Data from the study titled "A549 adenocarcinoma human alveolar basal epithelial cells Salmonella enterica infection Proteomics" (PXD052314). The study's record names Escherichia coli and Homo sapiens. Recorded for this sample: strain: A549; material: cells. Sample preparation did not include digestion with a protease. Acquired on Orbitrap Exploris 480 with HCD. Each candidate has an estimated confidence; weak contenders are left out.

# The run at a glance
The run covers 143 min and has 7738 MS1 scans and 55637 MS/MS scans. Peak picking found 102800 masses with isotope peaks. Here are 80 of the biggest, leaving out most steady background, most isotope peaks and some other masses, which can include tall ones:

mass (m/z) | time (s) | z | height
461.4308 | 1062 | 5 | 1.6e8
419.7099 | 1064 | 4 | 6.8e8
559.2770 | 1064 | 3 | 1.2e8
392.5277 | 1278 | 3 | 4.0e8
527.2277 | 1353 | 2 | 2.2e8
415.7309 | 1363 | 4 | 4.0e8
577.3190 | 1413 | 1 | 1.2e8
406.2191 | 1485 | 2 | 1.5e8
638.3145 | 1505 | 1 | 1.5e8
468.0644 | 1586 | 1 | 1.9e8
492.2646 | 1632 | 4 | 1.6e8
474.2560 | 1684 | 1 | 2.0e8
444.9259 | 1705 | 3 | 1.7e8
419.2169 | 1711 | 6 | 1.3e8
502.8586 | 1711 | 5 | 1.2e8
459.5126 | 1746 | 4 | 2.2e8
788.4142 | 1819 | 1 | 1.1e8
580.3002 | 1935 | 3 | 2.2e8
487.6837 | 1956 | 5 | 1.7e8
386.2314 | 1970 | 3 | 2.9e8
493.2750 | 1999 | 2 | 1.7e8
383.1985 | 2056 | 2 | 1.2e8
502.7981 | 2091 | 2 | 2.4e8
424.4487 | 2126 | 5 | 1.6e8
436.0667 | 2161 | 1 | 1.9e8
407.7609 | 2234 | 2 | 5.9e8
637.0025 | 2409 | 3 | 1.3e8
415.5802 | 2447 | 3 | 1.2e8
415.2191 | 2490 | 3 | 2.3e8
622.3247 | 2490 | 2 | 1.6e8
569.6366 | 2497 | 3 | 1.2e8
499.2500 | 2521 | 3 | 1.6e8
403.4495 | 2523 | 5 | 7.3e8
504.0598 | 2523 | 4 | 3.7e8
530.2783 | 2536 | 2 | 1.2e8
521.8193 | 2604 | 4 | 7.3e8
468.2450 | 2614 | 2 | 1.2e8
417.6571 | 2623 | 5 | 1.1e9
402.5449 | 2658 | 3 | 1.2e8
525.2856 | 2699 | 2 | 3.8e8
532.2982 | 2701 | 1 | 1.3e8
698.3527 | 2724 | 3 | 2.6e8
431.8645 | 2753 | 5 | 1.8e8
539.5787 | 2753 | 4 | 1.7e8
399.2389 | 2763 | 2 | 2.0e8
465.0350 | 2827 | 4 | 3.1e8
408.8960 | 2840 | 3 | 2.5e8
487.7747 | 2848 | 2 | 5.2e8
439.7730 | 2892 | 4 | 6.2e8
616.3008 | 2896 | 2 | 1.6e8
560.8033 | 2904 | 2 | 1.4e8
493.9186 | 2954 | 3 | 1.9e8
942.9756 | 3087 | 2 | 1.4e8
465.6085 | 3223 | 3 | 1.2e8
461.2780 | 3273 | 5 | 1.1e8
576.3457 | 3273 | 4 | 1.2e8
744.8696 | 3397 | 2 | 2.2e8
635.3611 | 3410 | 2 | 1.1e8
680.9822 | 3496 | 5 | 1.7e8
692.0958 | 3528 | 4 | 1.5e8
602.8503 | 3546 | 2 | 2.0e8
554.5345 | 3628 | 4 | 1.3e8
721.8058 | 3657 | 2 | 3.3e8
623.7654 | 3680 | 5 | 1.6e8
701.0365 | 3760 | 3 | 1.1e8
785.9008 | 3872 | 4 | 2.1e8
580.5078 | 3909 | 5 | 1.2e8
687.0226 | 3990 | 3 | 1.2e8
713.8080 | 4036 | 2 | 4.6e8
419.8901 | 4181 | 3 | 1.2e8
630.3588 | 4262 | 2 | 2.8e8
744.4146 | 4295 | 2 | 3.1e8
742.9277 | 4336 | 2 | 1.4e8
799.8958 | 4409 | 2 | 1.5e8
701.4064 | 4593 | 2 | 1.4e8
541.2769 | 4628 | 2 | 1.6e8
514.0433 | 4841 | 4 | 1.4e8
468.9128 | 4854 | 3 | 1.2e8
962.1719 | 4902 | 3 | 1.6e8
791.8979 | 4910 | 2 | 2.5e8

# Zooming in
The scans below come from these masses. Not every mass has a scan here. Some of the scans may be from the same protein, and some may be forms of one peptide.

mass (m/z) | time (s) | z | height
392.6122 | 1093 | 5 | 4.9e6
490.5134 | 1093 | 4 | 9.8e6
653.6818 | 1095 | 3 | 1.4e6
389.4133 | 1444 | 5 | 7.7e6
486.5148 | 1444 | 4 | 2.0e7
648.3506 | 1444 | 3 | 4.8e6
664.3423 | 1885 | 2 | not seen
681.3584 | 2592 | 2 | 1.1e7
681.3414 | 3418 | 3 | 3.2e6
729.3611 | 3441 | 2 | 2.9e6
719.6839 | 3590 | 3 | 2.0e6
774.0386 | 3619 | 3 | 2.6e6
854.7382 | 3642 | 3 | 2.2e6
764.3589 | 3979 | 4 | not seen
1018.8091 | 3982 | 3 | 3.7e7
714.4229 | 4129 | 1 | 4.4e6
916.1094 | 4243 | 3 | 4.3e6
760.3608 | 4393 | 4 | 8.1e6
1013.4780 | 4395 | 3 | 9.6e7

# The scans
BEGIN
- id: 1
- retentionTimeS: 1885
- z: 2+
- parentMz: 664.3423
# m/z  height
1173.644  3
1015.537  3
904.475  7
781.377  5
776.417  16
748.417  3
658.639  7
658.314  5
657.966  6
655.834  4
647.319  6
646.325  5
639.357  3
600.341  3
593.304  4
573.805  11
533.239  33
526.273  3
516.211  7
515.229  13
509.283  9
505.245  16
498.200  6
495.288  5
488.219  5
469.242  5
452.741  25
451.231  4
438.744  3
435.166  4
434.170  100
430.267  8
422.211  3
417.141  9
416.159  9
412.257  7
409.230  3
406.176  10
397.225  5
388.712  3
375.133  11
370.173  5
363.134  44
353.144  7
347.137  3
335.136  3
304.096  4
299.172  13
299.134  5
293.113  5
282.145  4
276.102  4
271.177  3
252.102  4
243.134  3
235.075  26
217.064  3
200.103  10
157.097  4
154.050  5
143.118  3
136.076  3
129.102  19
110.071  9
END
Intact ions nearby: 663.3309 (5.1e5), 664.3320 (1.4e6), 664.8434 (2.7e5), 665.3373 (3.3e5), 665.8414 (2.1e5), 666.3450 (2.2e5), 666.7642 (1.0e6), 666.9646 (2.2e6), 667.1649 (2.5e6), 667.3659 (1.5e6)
What it could be:
1) SPQGRIHQIEY | 0.99
Source protein: Proteasome subunit alpha type-1 (PSMA1, P25786)
Peak identities: y8 at 1015.537, b4 at 370.173, b5 at 526.273, b6 at 639.357, b7 at 776.417, b7^2+ at 388.712, b8 at 904.475, b8^2+ at 452.741, b9^2+ at 509.283, b10^2+ at 573.805, y2-H2O at 293.113, b4-NH3 at 353.144, a2 at 157.097, a7 at 748.417, precursor-NH3^2+ at 655.834, imm H at 110.071, imm Y at 136.076

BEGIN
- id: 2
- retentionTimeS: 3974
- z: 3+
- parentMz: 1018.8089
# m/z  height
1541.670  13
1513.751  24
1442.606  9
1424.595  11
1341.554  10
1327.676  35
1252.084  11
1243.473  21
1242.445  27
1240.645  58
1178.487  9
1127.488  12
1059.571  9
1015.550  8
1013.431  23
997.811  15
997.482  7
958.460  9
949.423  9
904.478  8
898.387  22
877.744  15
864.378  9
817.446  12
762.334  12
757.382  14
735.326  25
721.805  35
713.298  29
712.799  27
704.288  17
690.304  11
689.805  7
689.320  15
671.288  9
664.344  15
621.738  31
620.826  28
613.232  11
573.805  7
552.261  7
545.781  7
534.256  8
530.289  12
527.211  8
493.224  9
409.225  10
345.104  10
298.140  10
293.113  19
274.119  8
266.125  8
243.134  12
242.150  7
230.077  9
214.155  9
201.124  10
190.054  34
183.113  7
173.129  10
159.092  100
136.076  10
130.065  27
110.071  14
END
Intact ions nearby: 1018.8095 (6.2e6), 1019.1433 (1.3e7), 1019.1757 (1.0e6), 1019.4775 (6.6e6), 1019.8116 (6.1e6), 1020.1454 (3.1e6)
What it could be:
1) [+42.0106]-M[+15.9949]FRNQYDNDVTVWSPQGRIHQIEY | 0.99
Source protein: Proteasome subunit alpha type-1 (PSMA1, P25786)
Peak identities: y4 at 552.261, y5 at 689.320, y10 at 1240.645, y10^2+ at 620.826, y11 at 1327.676, y11^2+ at 664.344, y12 at 1513.751, y12^2+ at 757.382, b1 at 190.054, b3 at 493.224, b5 at 735.326, b6 at 898.387, b10 at 1341.554, b10^2+ at 671.288, b11 at 1442.606, b11^2+ at 721.805, b12 at 1541.670, b13^2+ at 864.378, b20^2+ at 1252.084, y2-H2O at 293.113, y4-H2O at 534.256, b7-CH4SO at 949.423, b9-CH4SO at 1178.487, b9-NH3^2+ at 613.232, b11-H2O at 1424.595, b11-H2O^2+ at 712.799, b11-NH3^2+ at 713.298, b12-H2O^2+ at 762.334, precursor-CH4SO^3+ at 997.482, int VT-CO at 173.129, int VT-H2O at 183.113, int VT at 201.124, int QI-CO at 214.155, int DN at 230.077, int QI at 242.150, int IE at 243.134, int HQ at 266.125, int WS at 274.119, int DND at 345.104, imm H at 110.071, imm Y at 136.076, imm W at 159.092, precursor-CH4SO^3+ M+1 at 997.811

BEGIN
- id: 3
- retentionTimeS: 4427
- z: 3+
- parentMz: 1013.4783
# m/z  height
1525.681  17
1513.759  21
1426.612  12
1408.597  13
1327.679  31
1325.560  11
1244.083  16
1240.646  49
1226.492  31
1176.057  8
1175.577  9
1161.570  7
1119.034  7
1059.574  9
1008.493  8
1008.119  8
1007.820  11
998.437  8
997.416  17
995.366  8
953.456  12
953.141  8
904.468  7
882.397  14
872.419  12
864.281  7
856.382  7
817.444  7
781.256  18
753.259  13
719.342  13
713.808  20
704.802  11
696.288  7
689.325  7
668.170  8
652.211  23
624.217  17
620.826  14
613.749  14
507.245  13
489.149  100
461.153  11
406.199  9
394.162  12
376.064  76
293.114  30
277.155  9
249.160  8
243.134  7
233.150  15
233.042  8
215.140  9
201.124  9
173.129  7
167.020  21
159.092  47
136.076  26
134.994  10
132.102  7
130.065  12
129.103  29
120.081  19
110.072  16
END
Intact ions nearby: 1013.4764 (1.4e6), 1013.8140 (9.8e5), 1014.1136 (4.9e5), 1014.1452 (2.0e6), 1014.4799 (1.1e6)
Relative to scan 2, the neutral mass is about 15.99 Da lighter. The peaks in common include that scan's y5, y10, y10^2+, y11 and y12. Shifted by that mass, divided by the ion's charge: scan 2's b6 to 882.397, b10 to 1325.560, b11 to 1426.612, b11^2+ to 713.808, b12 to 1525.681.
What it could be:
1) [+42.0106]-MFRNQYDNDVTVWSPQGRIHQIEY | 0.99
Source protein: Proteasome subunit alpha type-1 (PSMA1, P25786)
Peak identities: y5 at 689.325, y10 at 1240.646, y10^2+ at 620.826, y11 at 1327.679, y12 at 1513.759, b6 at 882.397, b7 at 997.416, b9 at 1226.492, b9^2+ at 613.749, b10 at 1325.560, b11 at 1426.612, b11^2+ at 713.808, b12 at 1525.681, b13^2+ at 856.382, b20^2+ at 1244.083, y2-H2O at 293.114, y3-H2O at 406.199, b11-H2O at 1408.597, b11-H2O^2+ at 704.802, int VT-CO at 173.129, int VT at 201.124, int IE-CO at 215.140, int IE at 243.134, imm H at 110.072, imm F at 120.081, imm Y at 136.076, imm W at 159.092

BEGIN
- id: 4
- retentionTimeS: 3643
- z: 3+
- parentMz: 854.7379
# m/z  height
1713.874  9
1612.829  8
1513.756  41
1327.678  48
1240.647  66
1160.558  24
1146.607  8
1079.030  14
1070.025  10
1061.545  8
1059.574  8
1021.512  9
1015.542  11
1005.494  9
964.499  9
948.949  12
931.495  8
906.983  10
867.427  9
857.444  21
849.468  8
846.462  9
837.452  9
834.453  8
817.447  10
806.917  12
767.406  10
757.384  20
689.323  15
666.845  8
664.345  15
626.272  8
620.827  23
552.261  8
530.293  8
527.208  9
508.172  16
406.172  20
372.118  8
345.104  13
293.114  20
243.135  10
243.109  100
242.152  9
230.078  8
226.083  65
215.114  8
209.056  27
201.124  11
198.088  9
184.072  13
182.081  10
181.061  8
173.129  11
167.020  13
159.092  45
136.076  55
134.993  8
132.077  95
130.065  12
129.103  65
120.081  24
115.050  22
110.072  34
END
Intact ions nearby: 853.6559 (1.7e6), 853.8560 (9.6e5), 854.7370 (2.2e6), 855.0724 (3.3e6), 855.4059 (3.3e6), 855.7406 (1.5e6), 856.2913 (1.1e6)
Compared with scan 3, the neutral mass is about 476.22 Da lighter. The peaks in common include that scan's y5, y10, y10^2+, y11 and y12. Moved by the same mass: scan 3's b6 to 406.172 (b3 here).
What it could be:
1) NQYDNDVTVWSPQGRIHQIEY | 0.99
Source protein: Proteasome subunit alpha type-1 (PSMA1, P25786)
Peak identities: y1 at 182.081, y4 at 552.261, y5 at 689.323, y8 at 1015.542, y10 at 1240.647, y10^2+ at 620.827, y11 at 1327.678, y11^2+ at 664.345, y12 at 1513.756, y12^2+ at 757.384, y13 at 1612.829, y13^2+ at 806.917, y14 at 1713.874, y14^2+ at 857.444, y15^2+ at 906.983, y16^2+ at 964.499, y17^2+ at 1021.512, y18^2+ at 1079.030, y19^2+ at 1160.558, b2 at 243.109, b3 at 406.172, y2-H2O at 293.114, b2-NH3 at 226.083, a2 at 215.114, int VT-CO at 173.129, int VT at 201.124, int DN at 230.078, int QI at 242.152, int IE at 243.135, int DND at 345.104, int YDND at 508.172, imm H at 110.072, imm Y at 136.076, imm W at 159.092

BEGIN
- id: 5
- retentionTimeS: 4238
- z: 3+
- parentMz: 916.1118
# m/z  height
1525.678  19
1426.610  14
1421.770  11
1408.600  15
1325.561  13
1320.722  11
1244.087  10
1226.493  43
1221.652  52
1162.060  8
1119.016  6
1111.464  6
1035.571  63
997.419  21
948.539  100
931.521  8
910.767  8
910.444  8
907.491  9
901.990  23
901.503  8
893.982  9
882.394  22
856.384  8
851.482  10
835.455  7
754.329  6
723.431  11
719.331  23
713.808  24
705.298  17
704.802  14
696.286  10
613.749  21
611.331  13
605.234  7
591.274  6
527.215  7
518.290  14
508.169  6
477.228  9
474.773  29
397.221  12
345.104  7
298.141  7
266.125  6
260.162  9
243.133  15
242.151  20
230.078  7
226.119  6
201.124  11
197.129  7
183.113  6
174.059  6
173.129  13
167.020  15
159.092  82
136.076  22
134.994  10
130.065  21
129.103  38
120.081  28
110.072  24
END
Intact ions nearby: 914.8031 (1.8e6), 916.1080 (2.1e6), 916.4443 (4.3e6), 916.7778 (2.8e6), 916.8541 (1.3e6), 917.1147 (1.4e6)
Compared with scan 3, this peptide measures about 292.10 Da lighter. The peaks in common include that scan's b9, b9^2+, b10, b11, b11^2+, b12, b13^2+ and b20^2+. Moved by the same mass, divided by the ion's charge: scan 3's y5 to 397.221 (y3 here), y10 to 948.539 (y8 here), y10^2+ to 474.773 (y8^2+ here), y11 to 1035.571 (y9 here), y12 to 1221.652 (y10 here).
What it could be:
1) [+42.0106]-MFRNQYDNDVTVWSPQGRIHQI | 0.99
Source protein: Proteasome subunit alpha type-1 (PSMA1, P25786)
Peak identities: y2 at 260.162, y3 at 397.221, y6 at 723.431, y7 at 851.482, y8 at 948.539, y8^2+ at 474.773, y9 at 1035.571, y9^2+ at 518.290, y10 at 1221.652, y10^2+ at 611.331, y11 at 1320.722, y12 at 1421.770, b1 at 174.059, b3 at 477.228, b4 at 591.274, b5 at 719.331, b6 at 882.394, b7 at 997.419, b8 at 1111.464, b9 at 1226.493, b9^2+ at 613.749, b10 at 1325.561, b11 at 1426.610, b11^2+ at 713.808, b12 at 1525.678, b13^2+ at 856.384, b18^2+ at 1119.016, b20^2+ at 1244.087, y2-H2O at 242.151, y2-NH3 at 243.133, y8-NH3 at 931.521, b9-NH3^2+ at 605.234, b11-H2O at 1408.600, b11-H2O^2+ at 704.802, b11-NH3^2+ at 705.298, precursor-NH3^3+ at 910.444, int VT-CO at 173.129, int VT-H2O at 183.113, int VT at 201.124, int PQ at 226.119, int DN at 230.078, int HQ at 266.125, int DND at 345.104, int YDND at 508.169, imm H at 110.072, imm F at 120.081, imm Y at 136.076, imm W at 159.092

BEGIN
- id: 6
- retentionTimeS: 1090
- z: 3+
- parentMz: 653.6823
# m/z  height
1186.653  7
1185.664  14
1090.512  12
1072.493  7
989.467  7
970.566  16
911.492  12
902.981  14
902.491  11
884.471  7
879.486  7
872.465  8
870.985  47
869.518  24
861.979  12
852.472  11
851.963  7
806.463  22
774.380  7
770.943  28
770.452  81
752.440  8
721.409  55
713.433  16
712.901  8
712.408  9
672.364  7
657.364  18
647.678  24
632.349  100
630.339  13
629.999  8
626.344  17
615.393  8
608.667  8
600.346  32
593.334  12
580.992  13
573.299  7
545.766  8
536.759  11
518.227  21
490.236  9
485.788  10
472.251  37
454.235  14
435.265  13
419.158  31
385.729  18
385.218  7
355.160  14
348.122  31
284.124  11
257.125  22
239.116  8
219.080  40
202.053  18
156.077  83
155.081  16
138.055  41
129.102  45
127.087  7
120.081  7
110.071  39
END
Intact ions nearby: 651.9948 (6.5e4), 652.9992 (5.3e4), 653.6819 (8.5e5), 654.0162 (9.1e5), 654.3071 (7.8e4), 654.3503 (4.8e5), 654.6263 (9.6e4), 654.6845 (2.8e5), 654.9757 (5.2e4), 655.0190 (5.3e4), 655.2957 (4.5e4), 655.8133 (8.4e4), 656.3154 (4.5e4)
What it could be:
1) AM[+15.9949]EAVKQGSATVGLKSKTH | 0.99
Source protein: Proteasome subunit alpha type-1 (PSMA1, P25786)
Peak identities: y1 at 156.077, y2 at 257.125, y3 at 385.218, y4 at 472.251, y5 at 600.346, y6 at 713.433, y7 at 770.452, y7^2+ at 385.729, y8 at 869.518, y8^2+ at 435.265, y9 at 970.566, y9^2+ at 485.788, y12 at 1185.664, y12^2+ at 593.334, y13^2+ at 657.364, y14^2+ at 721.409, y15^2+ at 770.943, y16^2+ at 806.463, y17^2+ at 870.985, y17^3+ at 580.992, y18^3+ at 629.999, b2 at 219.080, b3 at 348.122, b4 at 419.158, b5 at 518.227, b7 at 774.380, b10 at 989.467, b11 at 1090.512, b11^2+ at 545.766, b17^2+ at 851.963, b18^2+ at 902.491, y2-H2O at 239.116, y7-H2O at 752.440, y14-H2O^2+ at 712.408, y14-NH3^2+ at 712.901, y17-H2O^2+ at 861.979, b2-CH4SO at 155.081, b3-CH4SO at 284.124, b4-CH4SO at 355.160, b11-H2O^2+ at 536.759, a5 at 490.236, precursor-CH4SO^3+ at 632.349, precursor-H2O^3+ at 647.678, imm H at 110.071, y18^3+ M+1 at 630.339, b17^2+ M+1 at 852.472

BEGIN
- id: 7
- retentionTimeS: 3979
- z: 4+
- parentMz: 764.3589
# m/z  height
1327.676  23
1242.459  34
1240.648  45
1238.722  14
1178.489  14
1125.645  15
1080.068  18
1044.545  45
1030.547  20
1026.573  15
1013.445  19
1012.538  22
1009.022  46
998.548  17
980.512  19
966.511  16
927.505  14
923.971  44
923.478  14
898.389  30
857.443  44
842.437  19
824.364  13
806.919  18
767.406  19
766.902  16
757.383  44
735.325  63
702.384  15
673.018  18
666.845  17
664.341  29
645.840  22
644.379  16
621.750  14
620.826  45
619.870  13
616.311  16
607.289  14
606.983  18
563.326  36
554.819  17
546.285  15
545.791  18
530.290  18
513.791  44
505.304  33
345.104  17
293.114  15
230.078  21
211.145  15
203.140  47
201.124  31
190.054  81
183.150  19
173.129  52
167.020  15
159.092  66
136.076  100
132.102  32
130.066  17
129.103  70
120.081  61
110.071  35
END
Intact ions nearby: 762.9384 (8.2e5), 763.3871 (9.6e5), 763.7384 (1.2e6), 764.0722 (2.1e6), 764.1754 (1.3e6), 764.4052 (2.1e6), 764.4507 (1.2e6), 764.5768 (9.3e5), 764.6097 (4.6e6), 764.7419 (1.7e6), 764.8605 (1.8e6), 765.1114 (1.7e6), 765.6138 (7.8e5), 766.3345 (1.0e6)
Same neutral mass as scan 2, in a different charge state and at about the same time. Shared peaks include that scan's b1, b5, b6, y10, y10^2+, y11, y11^2+ and y12^2+.
What it could be:
1) [+42.0106]-M[+15.9949]FRNQYDNDVTVWSPQGRIHQIEY | 0.90
Source protein: Proteasome subunit alpha type-1 (PSMA1, P25786)
Peak identities: y10 at 1240.648, y10^2+ at 620.826, y11 at 1327.676, y11^2+ at 664.341, y12^2+ at 757.383, y13^2+ at 806.919, y14^2+ at 857.443, b1 at 190.054, b5 at 735.325, b6 at 898.389, b9^2+ at 621.750, y2-H2O at 293.114, b9-CH4SO at 1178.489, int DND at 345.104, imm H at 110.071, imm F at 120.081, imm Y at 136.076, imm W at 159.092

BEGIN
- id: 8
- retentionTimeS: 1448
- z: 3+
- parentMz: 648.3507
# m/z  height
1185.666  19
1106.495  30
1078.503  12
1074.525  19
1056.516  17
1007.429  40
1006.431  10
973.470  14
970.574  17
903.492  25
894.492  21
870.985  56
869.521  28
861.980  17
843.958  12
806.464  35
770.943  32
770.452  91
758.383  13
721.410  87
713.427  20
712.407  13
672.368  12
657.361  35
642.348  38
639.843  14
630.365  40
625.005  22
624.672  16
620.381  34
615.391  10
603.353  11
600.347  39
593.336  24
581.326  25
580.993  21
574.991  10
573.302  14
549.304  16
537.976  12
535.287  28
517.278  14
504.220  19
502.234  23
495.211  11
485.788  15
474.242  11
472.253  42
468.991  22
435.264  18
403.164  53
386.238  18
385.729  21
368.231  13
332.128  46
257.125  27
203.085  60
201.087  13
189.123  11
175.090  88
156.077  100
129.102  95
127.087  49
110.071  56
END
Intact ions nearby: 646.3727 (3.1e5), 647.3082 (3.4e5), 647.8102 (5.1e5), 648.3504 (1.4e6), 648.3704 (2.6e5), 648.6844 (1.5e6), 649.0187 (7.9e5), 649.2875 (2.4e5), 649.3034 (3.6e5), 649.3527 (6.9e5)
Against scan 6, the neutral mass is about 15.99 Da lighter. Shared peaks include scan 6's y12, y12^2+, y13^2+, y14^2+, y15^2+, y16^2+, y17^2+ and y17^3+. Moved by the same mass: scan 6's b2 to 203.085, b3 to 332.128, b4 to 403.164, b5 to 502.234, b7 to 758.383.
What it could be:
1) AMEAVKQGSATVGLKSKTH | 0.99
Source protein: Proteasome subunit alpha type-1 (PSMA1, P25786)
Peak identities: y1 at 156.077, y2 at 257.125, y4 at 472.253, y5 at 600.347, y6 at 713.427, y7 at 770.452, y7^2+ at 385.729, y8 at 869.521, y8^2+ at 435.264, y9 at 970.574, y9^2+ at 485.788, y12 at 1185.666, y12^2+ at 593.336, y13^2+ at 657.361, y14^2+ at 721.410, y15^2+ at 770.943, y16^2+ at 806.464, y16^3+ at 537.976, y17^2+ at 870.985, y17^3+ at 580.993, y18^3+ at 624.672, b2 at 203.085, b3 at 332.128, b4 at 403.164, b5 at 502.234, b7 at 758.383, b10 at 973.470, b11 at 1074.525, b17^2+ at 843.958, b18^2+ at 894.492, y14-H2O^2+ at 712.407, y17-H2O^2+ at 861.980, b11-H2O at 1056.516, a2 at 175.090, a5 at 474.242, precursor-H2O^3+ at 642.348, int EA at 201.087, int GLKS at 386.238, imm H at 110.071, y17^3+ M+1 at 581.326, y18^3+ M+1 at 625.005

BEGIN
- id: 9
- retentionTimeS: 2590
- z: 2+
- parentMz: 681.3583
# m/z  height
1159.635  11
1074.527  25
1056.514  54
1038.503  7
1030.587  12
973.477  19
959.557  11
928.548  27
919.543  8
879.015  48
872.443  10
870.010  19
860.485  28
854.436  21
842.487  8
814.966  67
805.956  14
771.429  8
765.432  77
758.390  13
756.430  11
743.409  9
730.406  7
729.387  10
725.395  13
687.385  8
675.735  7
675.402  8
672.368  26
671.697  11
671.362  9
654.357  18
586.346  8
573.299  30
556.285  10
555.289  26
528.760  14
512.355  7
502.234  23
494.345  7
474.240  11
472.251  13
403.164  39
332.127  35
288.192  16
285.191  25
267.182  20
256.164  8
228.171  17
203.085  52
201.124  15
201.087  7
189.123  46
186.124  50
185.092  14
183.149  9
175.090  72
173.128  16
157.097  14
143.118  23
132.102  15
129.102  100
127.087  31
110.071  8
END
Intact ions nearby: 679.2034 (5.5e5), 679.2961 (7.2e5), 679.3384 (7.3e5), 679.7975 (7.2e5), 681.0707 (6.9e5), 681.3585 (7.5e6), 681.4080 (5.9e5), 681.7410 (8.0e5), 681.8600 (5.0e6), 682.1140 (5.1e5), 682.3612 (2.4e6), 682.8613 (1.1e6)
Compared with scan 8, this peptide measures about 581.33 Da lighter. Recurring here: that scan's b2, b3, b4, b5, b7, b10 and b11. Moved by the same mass: that scan's y6 to 132.102 (y1 here), y7 to 189.123 (y2 here), y8 to 288.192 (y3 here).
What it could be:
1) AMEAVKQGSATVGL | 0.99
Source protein: Proteasome subunit alpha type-1 (PSMA1, P25786)
Peak identities: y1 at 132.102, y2 at 189.123, y3 at 288.192, y9 at 860.485, y10 at 959.557, y11 at 1030.587, y12 at 1159.635, b2 at 203.085, b3 at 332.127, b4 at 403.164, b5 at 502.234, b7 at 758.390, b10 at 973.477, b11 at 1074.527, b11-H2O at 1056.514, b11-H2O^2+ at 528.760, a2 at 175.090, a5 at 474.240

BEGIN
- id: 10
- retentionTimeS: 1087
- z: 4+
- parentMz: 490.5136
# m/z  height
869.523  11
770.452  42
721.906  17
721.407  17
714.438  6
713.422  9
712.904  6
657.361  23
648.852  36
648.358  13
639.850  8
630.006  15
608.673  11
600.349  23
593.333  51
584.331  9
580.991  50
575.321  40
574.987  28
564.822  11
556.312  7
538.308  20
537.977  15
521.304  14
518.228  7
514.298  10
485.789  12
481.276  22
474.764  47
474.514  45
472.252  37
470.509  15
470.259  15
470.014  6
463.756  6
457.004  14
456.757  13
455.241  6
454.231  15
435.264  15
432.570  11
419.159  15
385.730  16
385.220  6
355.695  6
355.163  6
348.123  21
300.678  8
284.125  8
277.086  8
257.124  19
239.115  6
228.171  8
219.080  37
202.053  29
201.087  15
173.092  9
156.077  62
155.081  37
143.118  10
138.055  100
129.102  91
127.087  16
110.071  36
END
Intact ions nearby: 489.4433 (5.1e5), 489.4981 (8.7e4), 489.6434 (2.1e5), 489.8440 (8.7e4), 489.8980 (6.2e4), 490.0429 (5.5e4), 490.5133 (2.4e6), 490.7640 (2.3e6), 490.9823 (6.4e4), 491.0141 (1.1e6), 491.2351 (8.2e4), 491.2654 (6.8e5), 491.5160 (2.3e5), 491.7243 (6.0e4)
Same neutral mass as scan 6, in a different charge state and at about the same time. The peaks in common include scan 6's y8, y8^2+, y9^2+, y12^2+, y13^2+, y14^2+, y17^3+ and y18^3+.
What it could be:
1) AM[+15.9949]EAVKQGSATVGLKSKTH | 0.99
Source protein: Proteasome subunit alpha type-1 (PSMA1, P25786)
Peak identities: y1 at 156.077, y2 at 257.124, y3 at 385.220, y4 at 472.252, y5 at 600.349, y5^2+ at 300.678, y7 at 770.452, y7^2+ at 385.730, y8 at 869.523, y8^2+ at 435.264, y9^2+ at 485.789, y10^2+ at 521.304, y11^2+ at 564.822, y12^2+ at 593.333, y13^2+ at 657.361, y14^2+ at 721.407, y14^3+ at 481.276, y15^3+ at 514.298, y16^3+ at 537.977, y17^3+ at 580.991, y18^3+ at 630.006, b2 at 219.080, b3 at 348.123, b4 at 419.159, b5 at 518.228, y2-H2O at 239.115, y11-NH3^2+ at 556.312, y12-H2O^2+ at 584.331, y13-H2O^2+ at 648.358, y13-NH3^2+ at 648.852, y14-NH3^2+ at 712.904, b2-CH4SO at 155.081, b3-CH4SO at 284.125, b4-CH4SO at 355.163, b5-CH4SO at 454.231, precursor-CH4SO^4+ at 474.514, int AT at 173.092, int EA at 201.087, int VK at 228.171, int M[+15.9949]E at 277.086, imm H at 110.071, precursor-CH4SO^4+ M+1 at 474.764, y16^3+ M+1 at 538.308, y14^2+ M+1 at 721.906

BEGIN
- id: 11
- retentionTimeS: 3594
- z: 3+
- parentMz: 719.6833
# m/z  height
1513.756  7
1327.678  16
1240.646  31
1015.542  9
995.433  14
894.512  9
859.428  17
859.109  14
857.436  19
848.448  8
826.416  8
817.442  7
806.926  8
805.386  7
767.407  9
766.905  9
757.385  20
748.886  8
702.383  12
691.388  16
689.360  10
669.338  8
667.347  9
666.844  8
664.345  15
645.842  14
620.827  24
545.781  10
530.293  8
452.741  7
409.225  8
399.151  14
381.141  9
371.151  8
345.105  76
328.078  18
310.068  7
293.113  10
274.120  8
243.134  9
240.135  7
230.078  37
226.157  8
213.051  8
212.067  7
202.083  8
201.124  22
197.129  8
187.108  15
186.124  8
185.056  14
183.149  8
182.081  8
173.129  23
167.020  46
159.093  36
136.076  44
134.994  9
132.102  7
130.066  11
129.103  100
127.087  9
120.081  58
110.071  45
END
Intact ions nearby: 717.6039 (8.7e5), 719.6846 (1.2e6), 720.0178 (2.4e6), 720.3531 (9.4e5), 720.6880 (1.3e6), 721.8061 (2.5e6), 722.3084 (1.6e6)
Compared with scan 4, the neutral mass is about 405.16 Da lighter. The peaks in common include scan 4's y10, y10^2+, y11, y11^2+, y12, y12^2+, y13^2+ and y14^2+.
What it could be:
1) DNDVTVWSPQGRIHQIEY | 0.99
Source protein: Proteasome subunit alpha type-1 (PSMA1, P25786)
Peak identities: y1 at 182.081, y8 at 1015.542, y10 at 1240.646, y10^2+ at 620.827, y11 at 1327.678, y11^2+ at 664.345, y12 at 1513.756, y12^2+ at 757.385, y13^2+ at 806.926, y14^2+ at 857.436, b2 at 230.078, b3 at 345.105, y2-H2O at 293.113, b2-H2O at 212.067, b2-NH3 at 213.051, b3-NH3 at 328.078, a2 at 202.083, int VT-CO at 173.129, int VT at 201.124, int IE at 243.134, int WS at 274.120, imm H at 110.071, imm Y at 136.076, imm W at 159.093

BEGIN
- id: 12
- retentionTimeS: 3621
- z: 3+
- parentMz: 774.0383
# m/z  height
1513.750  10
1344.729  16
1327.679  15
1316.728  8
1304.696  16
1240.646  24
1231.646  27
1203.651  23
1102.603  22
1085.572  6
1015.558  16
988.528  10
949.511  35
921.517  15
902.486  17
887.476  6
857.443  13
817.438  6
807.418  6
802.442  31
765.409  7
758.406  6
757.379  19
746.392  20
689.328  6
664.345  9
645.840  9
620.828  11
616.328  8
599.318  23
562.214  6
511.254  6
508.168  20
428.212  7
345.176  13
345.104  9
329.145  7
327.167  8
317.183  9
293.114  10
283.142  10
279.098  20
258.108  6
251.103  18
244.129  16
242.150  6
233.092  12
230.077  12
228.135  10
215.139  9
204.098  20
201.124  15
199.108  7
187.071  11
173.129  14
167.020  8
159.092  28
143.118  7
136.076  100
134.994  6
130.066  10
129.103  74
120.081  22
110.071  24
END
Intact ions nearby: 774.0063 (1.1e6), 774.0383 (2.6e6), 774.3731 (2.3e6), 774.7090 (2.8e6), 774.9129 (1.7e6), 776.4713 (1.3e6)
Against scan 11, the neutral mass is about 163.07 Da heavier. The peaks in common include scan 11's y10, y10^2+, y11, y11^2+, y12, y12^2+ and y14^2+. Moved by the same mass: that scan's b3 to 508.168 (b4 here).
What it could be:
1) YDNDVTVWSPQGRIHQIEY | 0.90
Source protein: Proteasome subunit alpha type-1 (PSMA1, P25786)
Peak identities: y5 at 689.328, y10 at 1240.646, y10^2+ at 620.828, y11 at 1327.679, y11^2+ at 664.345, y12 at 1513.750, y12^2+ at 757.379, y14^2+ at 857.443, b2 at 279.098, b4 at 508.168, y2-H2O at 293.114, a2 at 251.103, int PQG at 283.142, int NDV at 329.145, int DND at 345.104, imm H at 110.071, imm Y at 136.076, imm W at 159.092

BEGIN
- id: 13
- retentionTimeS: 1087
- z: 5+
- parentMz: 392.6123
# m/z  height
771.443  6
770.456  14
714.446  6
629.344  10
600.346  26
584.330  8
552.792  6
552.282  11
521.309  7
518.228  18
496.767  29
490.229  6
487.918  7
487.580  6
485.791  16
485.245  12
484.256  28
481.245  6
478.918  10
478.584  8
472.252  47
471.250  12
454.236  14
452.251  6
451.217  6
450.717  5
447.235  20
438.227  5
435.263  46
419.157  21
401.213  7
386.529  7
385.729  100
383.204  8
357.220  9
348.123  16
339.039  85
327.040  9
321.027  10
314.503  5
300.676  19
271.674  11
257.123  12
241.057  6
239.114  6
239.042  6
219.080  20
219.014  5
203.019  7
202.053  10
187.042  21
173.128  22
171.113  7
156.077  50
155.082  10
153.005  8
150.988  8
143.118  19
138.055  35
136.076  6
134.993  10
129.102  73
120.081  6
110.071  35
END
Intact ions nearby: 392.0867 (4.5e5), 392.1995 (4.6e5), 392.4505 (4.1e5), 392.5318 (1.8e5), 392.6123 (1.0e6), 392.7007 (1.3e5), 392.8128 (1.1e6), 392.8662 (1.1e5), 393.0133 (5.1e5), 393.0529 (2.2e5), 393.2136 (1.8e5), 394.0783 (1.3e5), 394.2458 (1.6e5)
Same neutral mass as scan 6, in a different charge state and at about the same time. Recurring here: scan 6's y1, y2, y4, y5, y7, y7^2+, y8^2+ and y9^2+.
What it could be:
1) AM[+15.9949]EAVKQGSATVGLKSKTH | 0.99
Source protein: Proteasome subunit alpha type-1 (PSMA1, P25786)
Peak identities: y1 at 156.077, y2 at 257.123, y4 at 472.252, y5 at 600.346, y5^2+ at 300.676, y6^2+ at 357.220, y7 at 770.456, y7^2+ at 385.729, y8^2+ at 435.263, y9^2+ at 485.791, y10^2+ at 521.309, b2 at 219.080, b3 at 348.123, b4 at 419.157, b5 at 518.228, y2-H2O at 239.114, y4-H2O at 454.236, y12-H2O^2+ at 584.330, b2-CH4SO at 155.082, b9-H2O^2+ at 450.717, a5 at 490.229, int AV-CO at 143.118, int AV at 171.113, int KQGS at 401.213, imm H at 110.071

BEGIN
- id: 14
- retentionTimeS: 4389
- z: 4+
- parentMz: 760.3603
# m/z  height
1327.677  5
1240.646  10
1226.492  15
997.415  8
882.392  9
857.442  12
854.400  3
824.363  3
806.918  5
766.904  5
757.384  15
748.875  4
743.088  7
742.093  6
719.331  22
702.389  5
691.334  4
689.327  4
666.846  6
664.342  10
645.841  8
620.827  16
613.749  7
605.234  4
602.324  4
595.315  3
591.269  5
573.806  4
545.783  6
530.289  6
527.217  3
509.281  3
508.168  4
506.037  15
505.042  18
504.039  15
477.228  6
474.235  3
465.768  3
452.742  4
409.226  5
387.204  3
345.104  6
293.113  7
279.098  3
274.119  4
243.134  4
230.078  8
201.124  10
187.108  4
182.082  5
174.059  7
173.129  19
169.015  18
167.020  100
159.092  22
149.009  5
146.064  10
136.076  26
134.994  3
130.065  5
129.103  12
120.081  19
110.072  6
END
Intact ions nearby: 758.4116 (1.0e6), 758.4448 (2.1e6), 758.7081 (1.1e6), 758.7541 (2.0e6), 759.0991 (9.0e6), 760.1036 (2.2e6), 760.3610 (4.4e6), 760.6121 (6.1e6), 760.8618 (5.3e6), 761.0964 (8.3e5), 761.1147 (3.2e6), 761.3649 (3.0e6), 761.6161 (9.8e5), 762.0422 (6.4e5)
The same neutral mass as scan 3, in a different charge state. Recurring here: scan 3's b6, b7, b9, b9^2+, y5, y10, y10^2+ and y11.
What it could be:
1) [+42.0106]-MFRNQYDNDVTVWSPQGRIHQIEY | 0.99
Source protein: Proteasome subunit alpha type-1 (PSMA1, P25786)
Peak identities: y1 at 182.082, y5 at 689.327, y10 at 1240.646, y10^2+ at 620.827, y11 at 1327.677, y11^2+ at 664.342, y12^2+ at 757.384, y13^2+ at 806.918, y14^2+ at 857.442, b1 at 174.059, b3 at 477.228, b4 at 591.269, b5 at 719.331, b6 at 882.392, b7 at 997.415, b9 at 1226.492, b9^2+ at 613.749, y2-H2O at 293.113, y12-NH3^2+ at 748.875, b9-NH3^2+ at 605.234, a1 at 146.064, a5 at 691.334, a6 at 854.400, int VT-CO at 173.129, int VT at 201.124, int DN at 230.078, int IE at 243.134, int WS at 274.119, int YD at 279.098, int DND at 345.104, int TVW at 387.204, int TVWS at 474.235, int YDND at 508.168, imm H at 110.072, imm F at 120.081, imm Y at 136.076, imm W at 159.092

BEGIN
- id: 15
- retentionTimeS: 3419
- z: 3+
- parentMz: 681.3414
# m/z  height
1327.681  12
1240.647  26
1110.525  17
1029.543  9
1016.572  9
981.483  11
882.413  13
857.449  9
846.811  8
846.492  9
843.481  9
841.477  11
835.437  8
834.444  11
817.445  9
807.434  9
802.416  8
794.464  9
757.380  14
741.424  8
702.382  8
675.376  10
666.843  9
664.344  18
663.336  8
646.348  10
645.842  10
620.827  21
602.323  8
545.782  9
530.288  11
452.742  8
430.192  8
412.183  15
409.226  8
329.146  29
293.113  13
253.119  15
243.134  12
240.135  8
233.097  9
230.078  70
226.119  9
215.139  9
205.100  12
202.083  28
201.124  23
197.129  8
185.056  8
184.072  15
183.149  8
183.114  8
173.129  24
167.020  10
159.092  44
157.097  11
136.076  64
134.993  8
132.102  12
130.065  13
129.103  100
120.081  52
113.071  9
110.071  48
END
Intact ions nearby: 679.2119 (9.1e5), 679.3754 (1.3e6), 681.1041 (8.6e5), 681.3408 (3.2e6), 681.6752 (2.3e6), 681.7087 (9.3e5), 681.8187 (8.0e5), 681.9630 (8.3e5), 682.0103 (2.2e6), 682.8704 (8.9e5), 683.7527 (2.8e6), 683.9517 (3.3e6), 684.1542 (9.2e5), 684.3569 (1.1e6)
Compared with scan 11, the neutral mass is about 115.03 Da lighter. Recurring here: that scan's y10, y10^2+, y11, y11^2+, y12^2+ and y14^2+. Shifted by that mass: that scan's b3 to 230.078 (b2 here).
What it could be:
1) NDVTVWSPQGRIHQIEY | 0.90
Source protein: Proteasome subunit alpha type-1 (PSMA1, P25786)
Peak identities: y6 at 802.416, y10 at 1240.647, y10^2+ at 620.827, y11 at 1327.681, y11^2+ at 664.344, y12^2+ at 757.380, y14^2+ at 857.449, b2 at 230.078, b3 at 329.146, b4 at 430.192, y2-H2O at 293.113, b4-H2O at 412.183, b8-NH3 at 882.413, a2 at 202.083, int VT-CO at 173.129, int VT-H2O at 183.114, int VT at 201.124, int IE-CO at 215.139, int PQ at 226.119, int IE at 243.134, imm H at 110.071, imm Y at 136.076, imm W at 159.092

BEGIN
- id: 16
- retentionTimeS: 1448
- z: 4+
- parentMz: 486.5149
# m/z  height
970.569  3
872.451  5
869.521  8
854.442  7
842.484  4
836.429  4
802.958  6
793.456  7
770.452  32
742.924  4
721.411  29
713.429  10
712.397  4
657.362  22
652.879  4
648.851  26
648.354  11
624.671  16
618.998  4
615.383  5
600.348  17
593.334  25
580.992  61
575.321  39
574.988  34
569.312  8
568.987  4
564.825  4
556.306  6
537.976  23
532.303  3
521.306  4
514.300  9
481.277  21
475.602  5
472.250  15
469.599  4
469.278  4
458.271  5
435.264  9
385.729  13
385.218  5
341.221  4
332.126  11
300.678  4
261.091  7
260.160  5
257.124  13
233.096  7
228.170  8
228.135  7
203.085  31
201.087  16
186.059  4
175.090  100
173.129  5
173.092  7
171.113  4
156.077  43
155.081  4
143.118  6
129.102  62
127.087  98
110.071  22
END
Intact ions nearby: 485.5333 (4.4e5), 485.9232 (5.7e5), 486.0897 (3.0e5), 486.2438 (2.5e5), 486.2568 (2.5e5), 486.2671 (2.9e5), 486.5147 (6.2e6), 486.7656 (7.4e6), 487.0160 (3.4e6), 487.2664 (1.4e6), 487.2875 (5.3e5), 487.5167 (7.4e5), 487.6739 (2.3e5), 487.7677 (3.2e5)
The same neutral mass as scan 8, at another charge and at about the same time. Shared peaks include that scan's y8^2+, y9, y12^2+, y13^2+, y14^2+, y16^3+, y17^3+ and y18^3+.
What it could be:
1) AMEAVKQGSATVGLKSKTH | 0.99
Source protein: Proteasome subunit alpha type-1 (PSMA1, P25786)
Peak identities: y1 at 156.077, y2 at 257.124, y3 at 385.218, y4 at 472.250, y5 at 600.348, y5^2+ at 300.678, y6 at 713.429, y7 at 770.452, y7^2+ at 385.729, y8 at 869.521, y8^2+ at 435.264, y9 at 970.569, y10^2+ at 521.306, y11^2+ at 564.825, y12^2+ at 593.334, y13^2+ at 657.362, y14^2+ at 721.411, y14^3+ at 481.277, y15^3+ at 514.300, y16^3+ at 537.976, y17^3+ at 580.992, y18^3+ at 624.671, b2 at 203.085, b3 at 332.126, y11-NH3^2+ at 556.306, y13-H2O^2+ at 648.354, y13-NH3^2+ at 648.851, y14-H2O^2+ at 712.397, a2 at 175.090, int AV-CO at 143.118, int AT-H2O at 155.081, int AV at 171.113, int AT at 173.092, int EA at 201.087, int VK at 228.170, int ME-CO at 233.096, int ME at 261.091, imm H at 110.071

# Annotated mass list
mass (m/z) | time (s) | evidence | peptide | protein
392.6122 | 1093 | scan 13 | AM[+15.9949]EAVKQGSATVGLKSKTH | PSMA1
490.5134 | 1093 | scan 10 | AM[+15.9949]EAVKQGSATVGLKSKTH | PSMA1
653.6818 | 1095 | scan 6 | AM[+15.9949]EAVKQGSATVGLKSKTH | PSMA1
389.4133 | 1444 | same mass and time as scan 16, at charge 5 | AMEAVKQGSATVGLKSKTH | PSMA1
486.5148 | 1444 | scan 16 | AMEAVKQGSATVGLKSKTH | PSMA1
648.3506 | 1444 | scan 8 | AMEAVKQGSATVGLKSKTH | PSMA1
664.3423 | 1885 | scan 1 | SPQGRIHQIEY | PSMA1
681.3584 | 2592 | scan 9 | AMEAVKQGSATVGL | PSMA1
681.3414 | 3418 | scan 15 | NDVTVWSPQGRIHQIEY | PSMA1
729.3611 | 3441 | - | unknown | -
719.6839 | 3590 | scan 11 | DNDVTVWSPQGRIHQIEY | PSMA1
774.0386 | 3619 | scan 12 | YDNDVTVWSPQGRIHQIEY | PSMA1
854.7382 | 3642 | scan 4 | NQYDNDVTVWSPQGRIHQIEY | PSMA1
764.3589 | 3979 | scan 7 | [+42.0106]-M[+15.9949]FRNQYDNDVTVWSPQGRIHQIEY | PSMA1
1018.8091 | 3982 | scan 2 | [+42.0106]-M[+15.9949]FRNQYDNDVTVWSPQGRIHQIEY | PSMA1
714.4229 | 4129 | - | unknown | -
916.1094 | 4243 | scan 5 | [+42.0106]-MFRNQYDNDVTVWSPQGRIHQI | PSMA1
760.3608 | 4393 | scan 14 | [+42.0106]-MFRNQYDNDVTVWSPQGRIHQIEY | PSMA1
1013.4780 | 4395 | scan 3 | [+42.0106]-MFRNQYDNDVTVWSPQGRIHQIEY | PSMA1

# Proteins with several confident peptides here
- Scans 1, 2, 3, 4, 5, 6, 7, 8, 9, 10, 11, 12, 13, 14, 15 and 16: 9 peptides of Proteasome subunit alpha type-1 (PSMA1, P25786). These scans cover residues 1-43 of its 263 residues.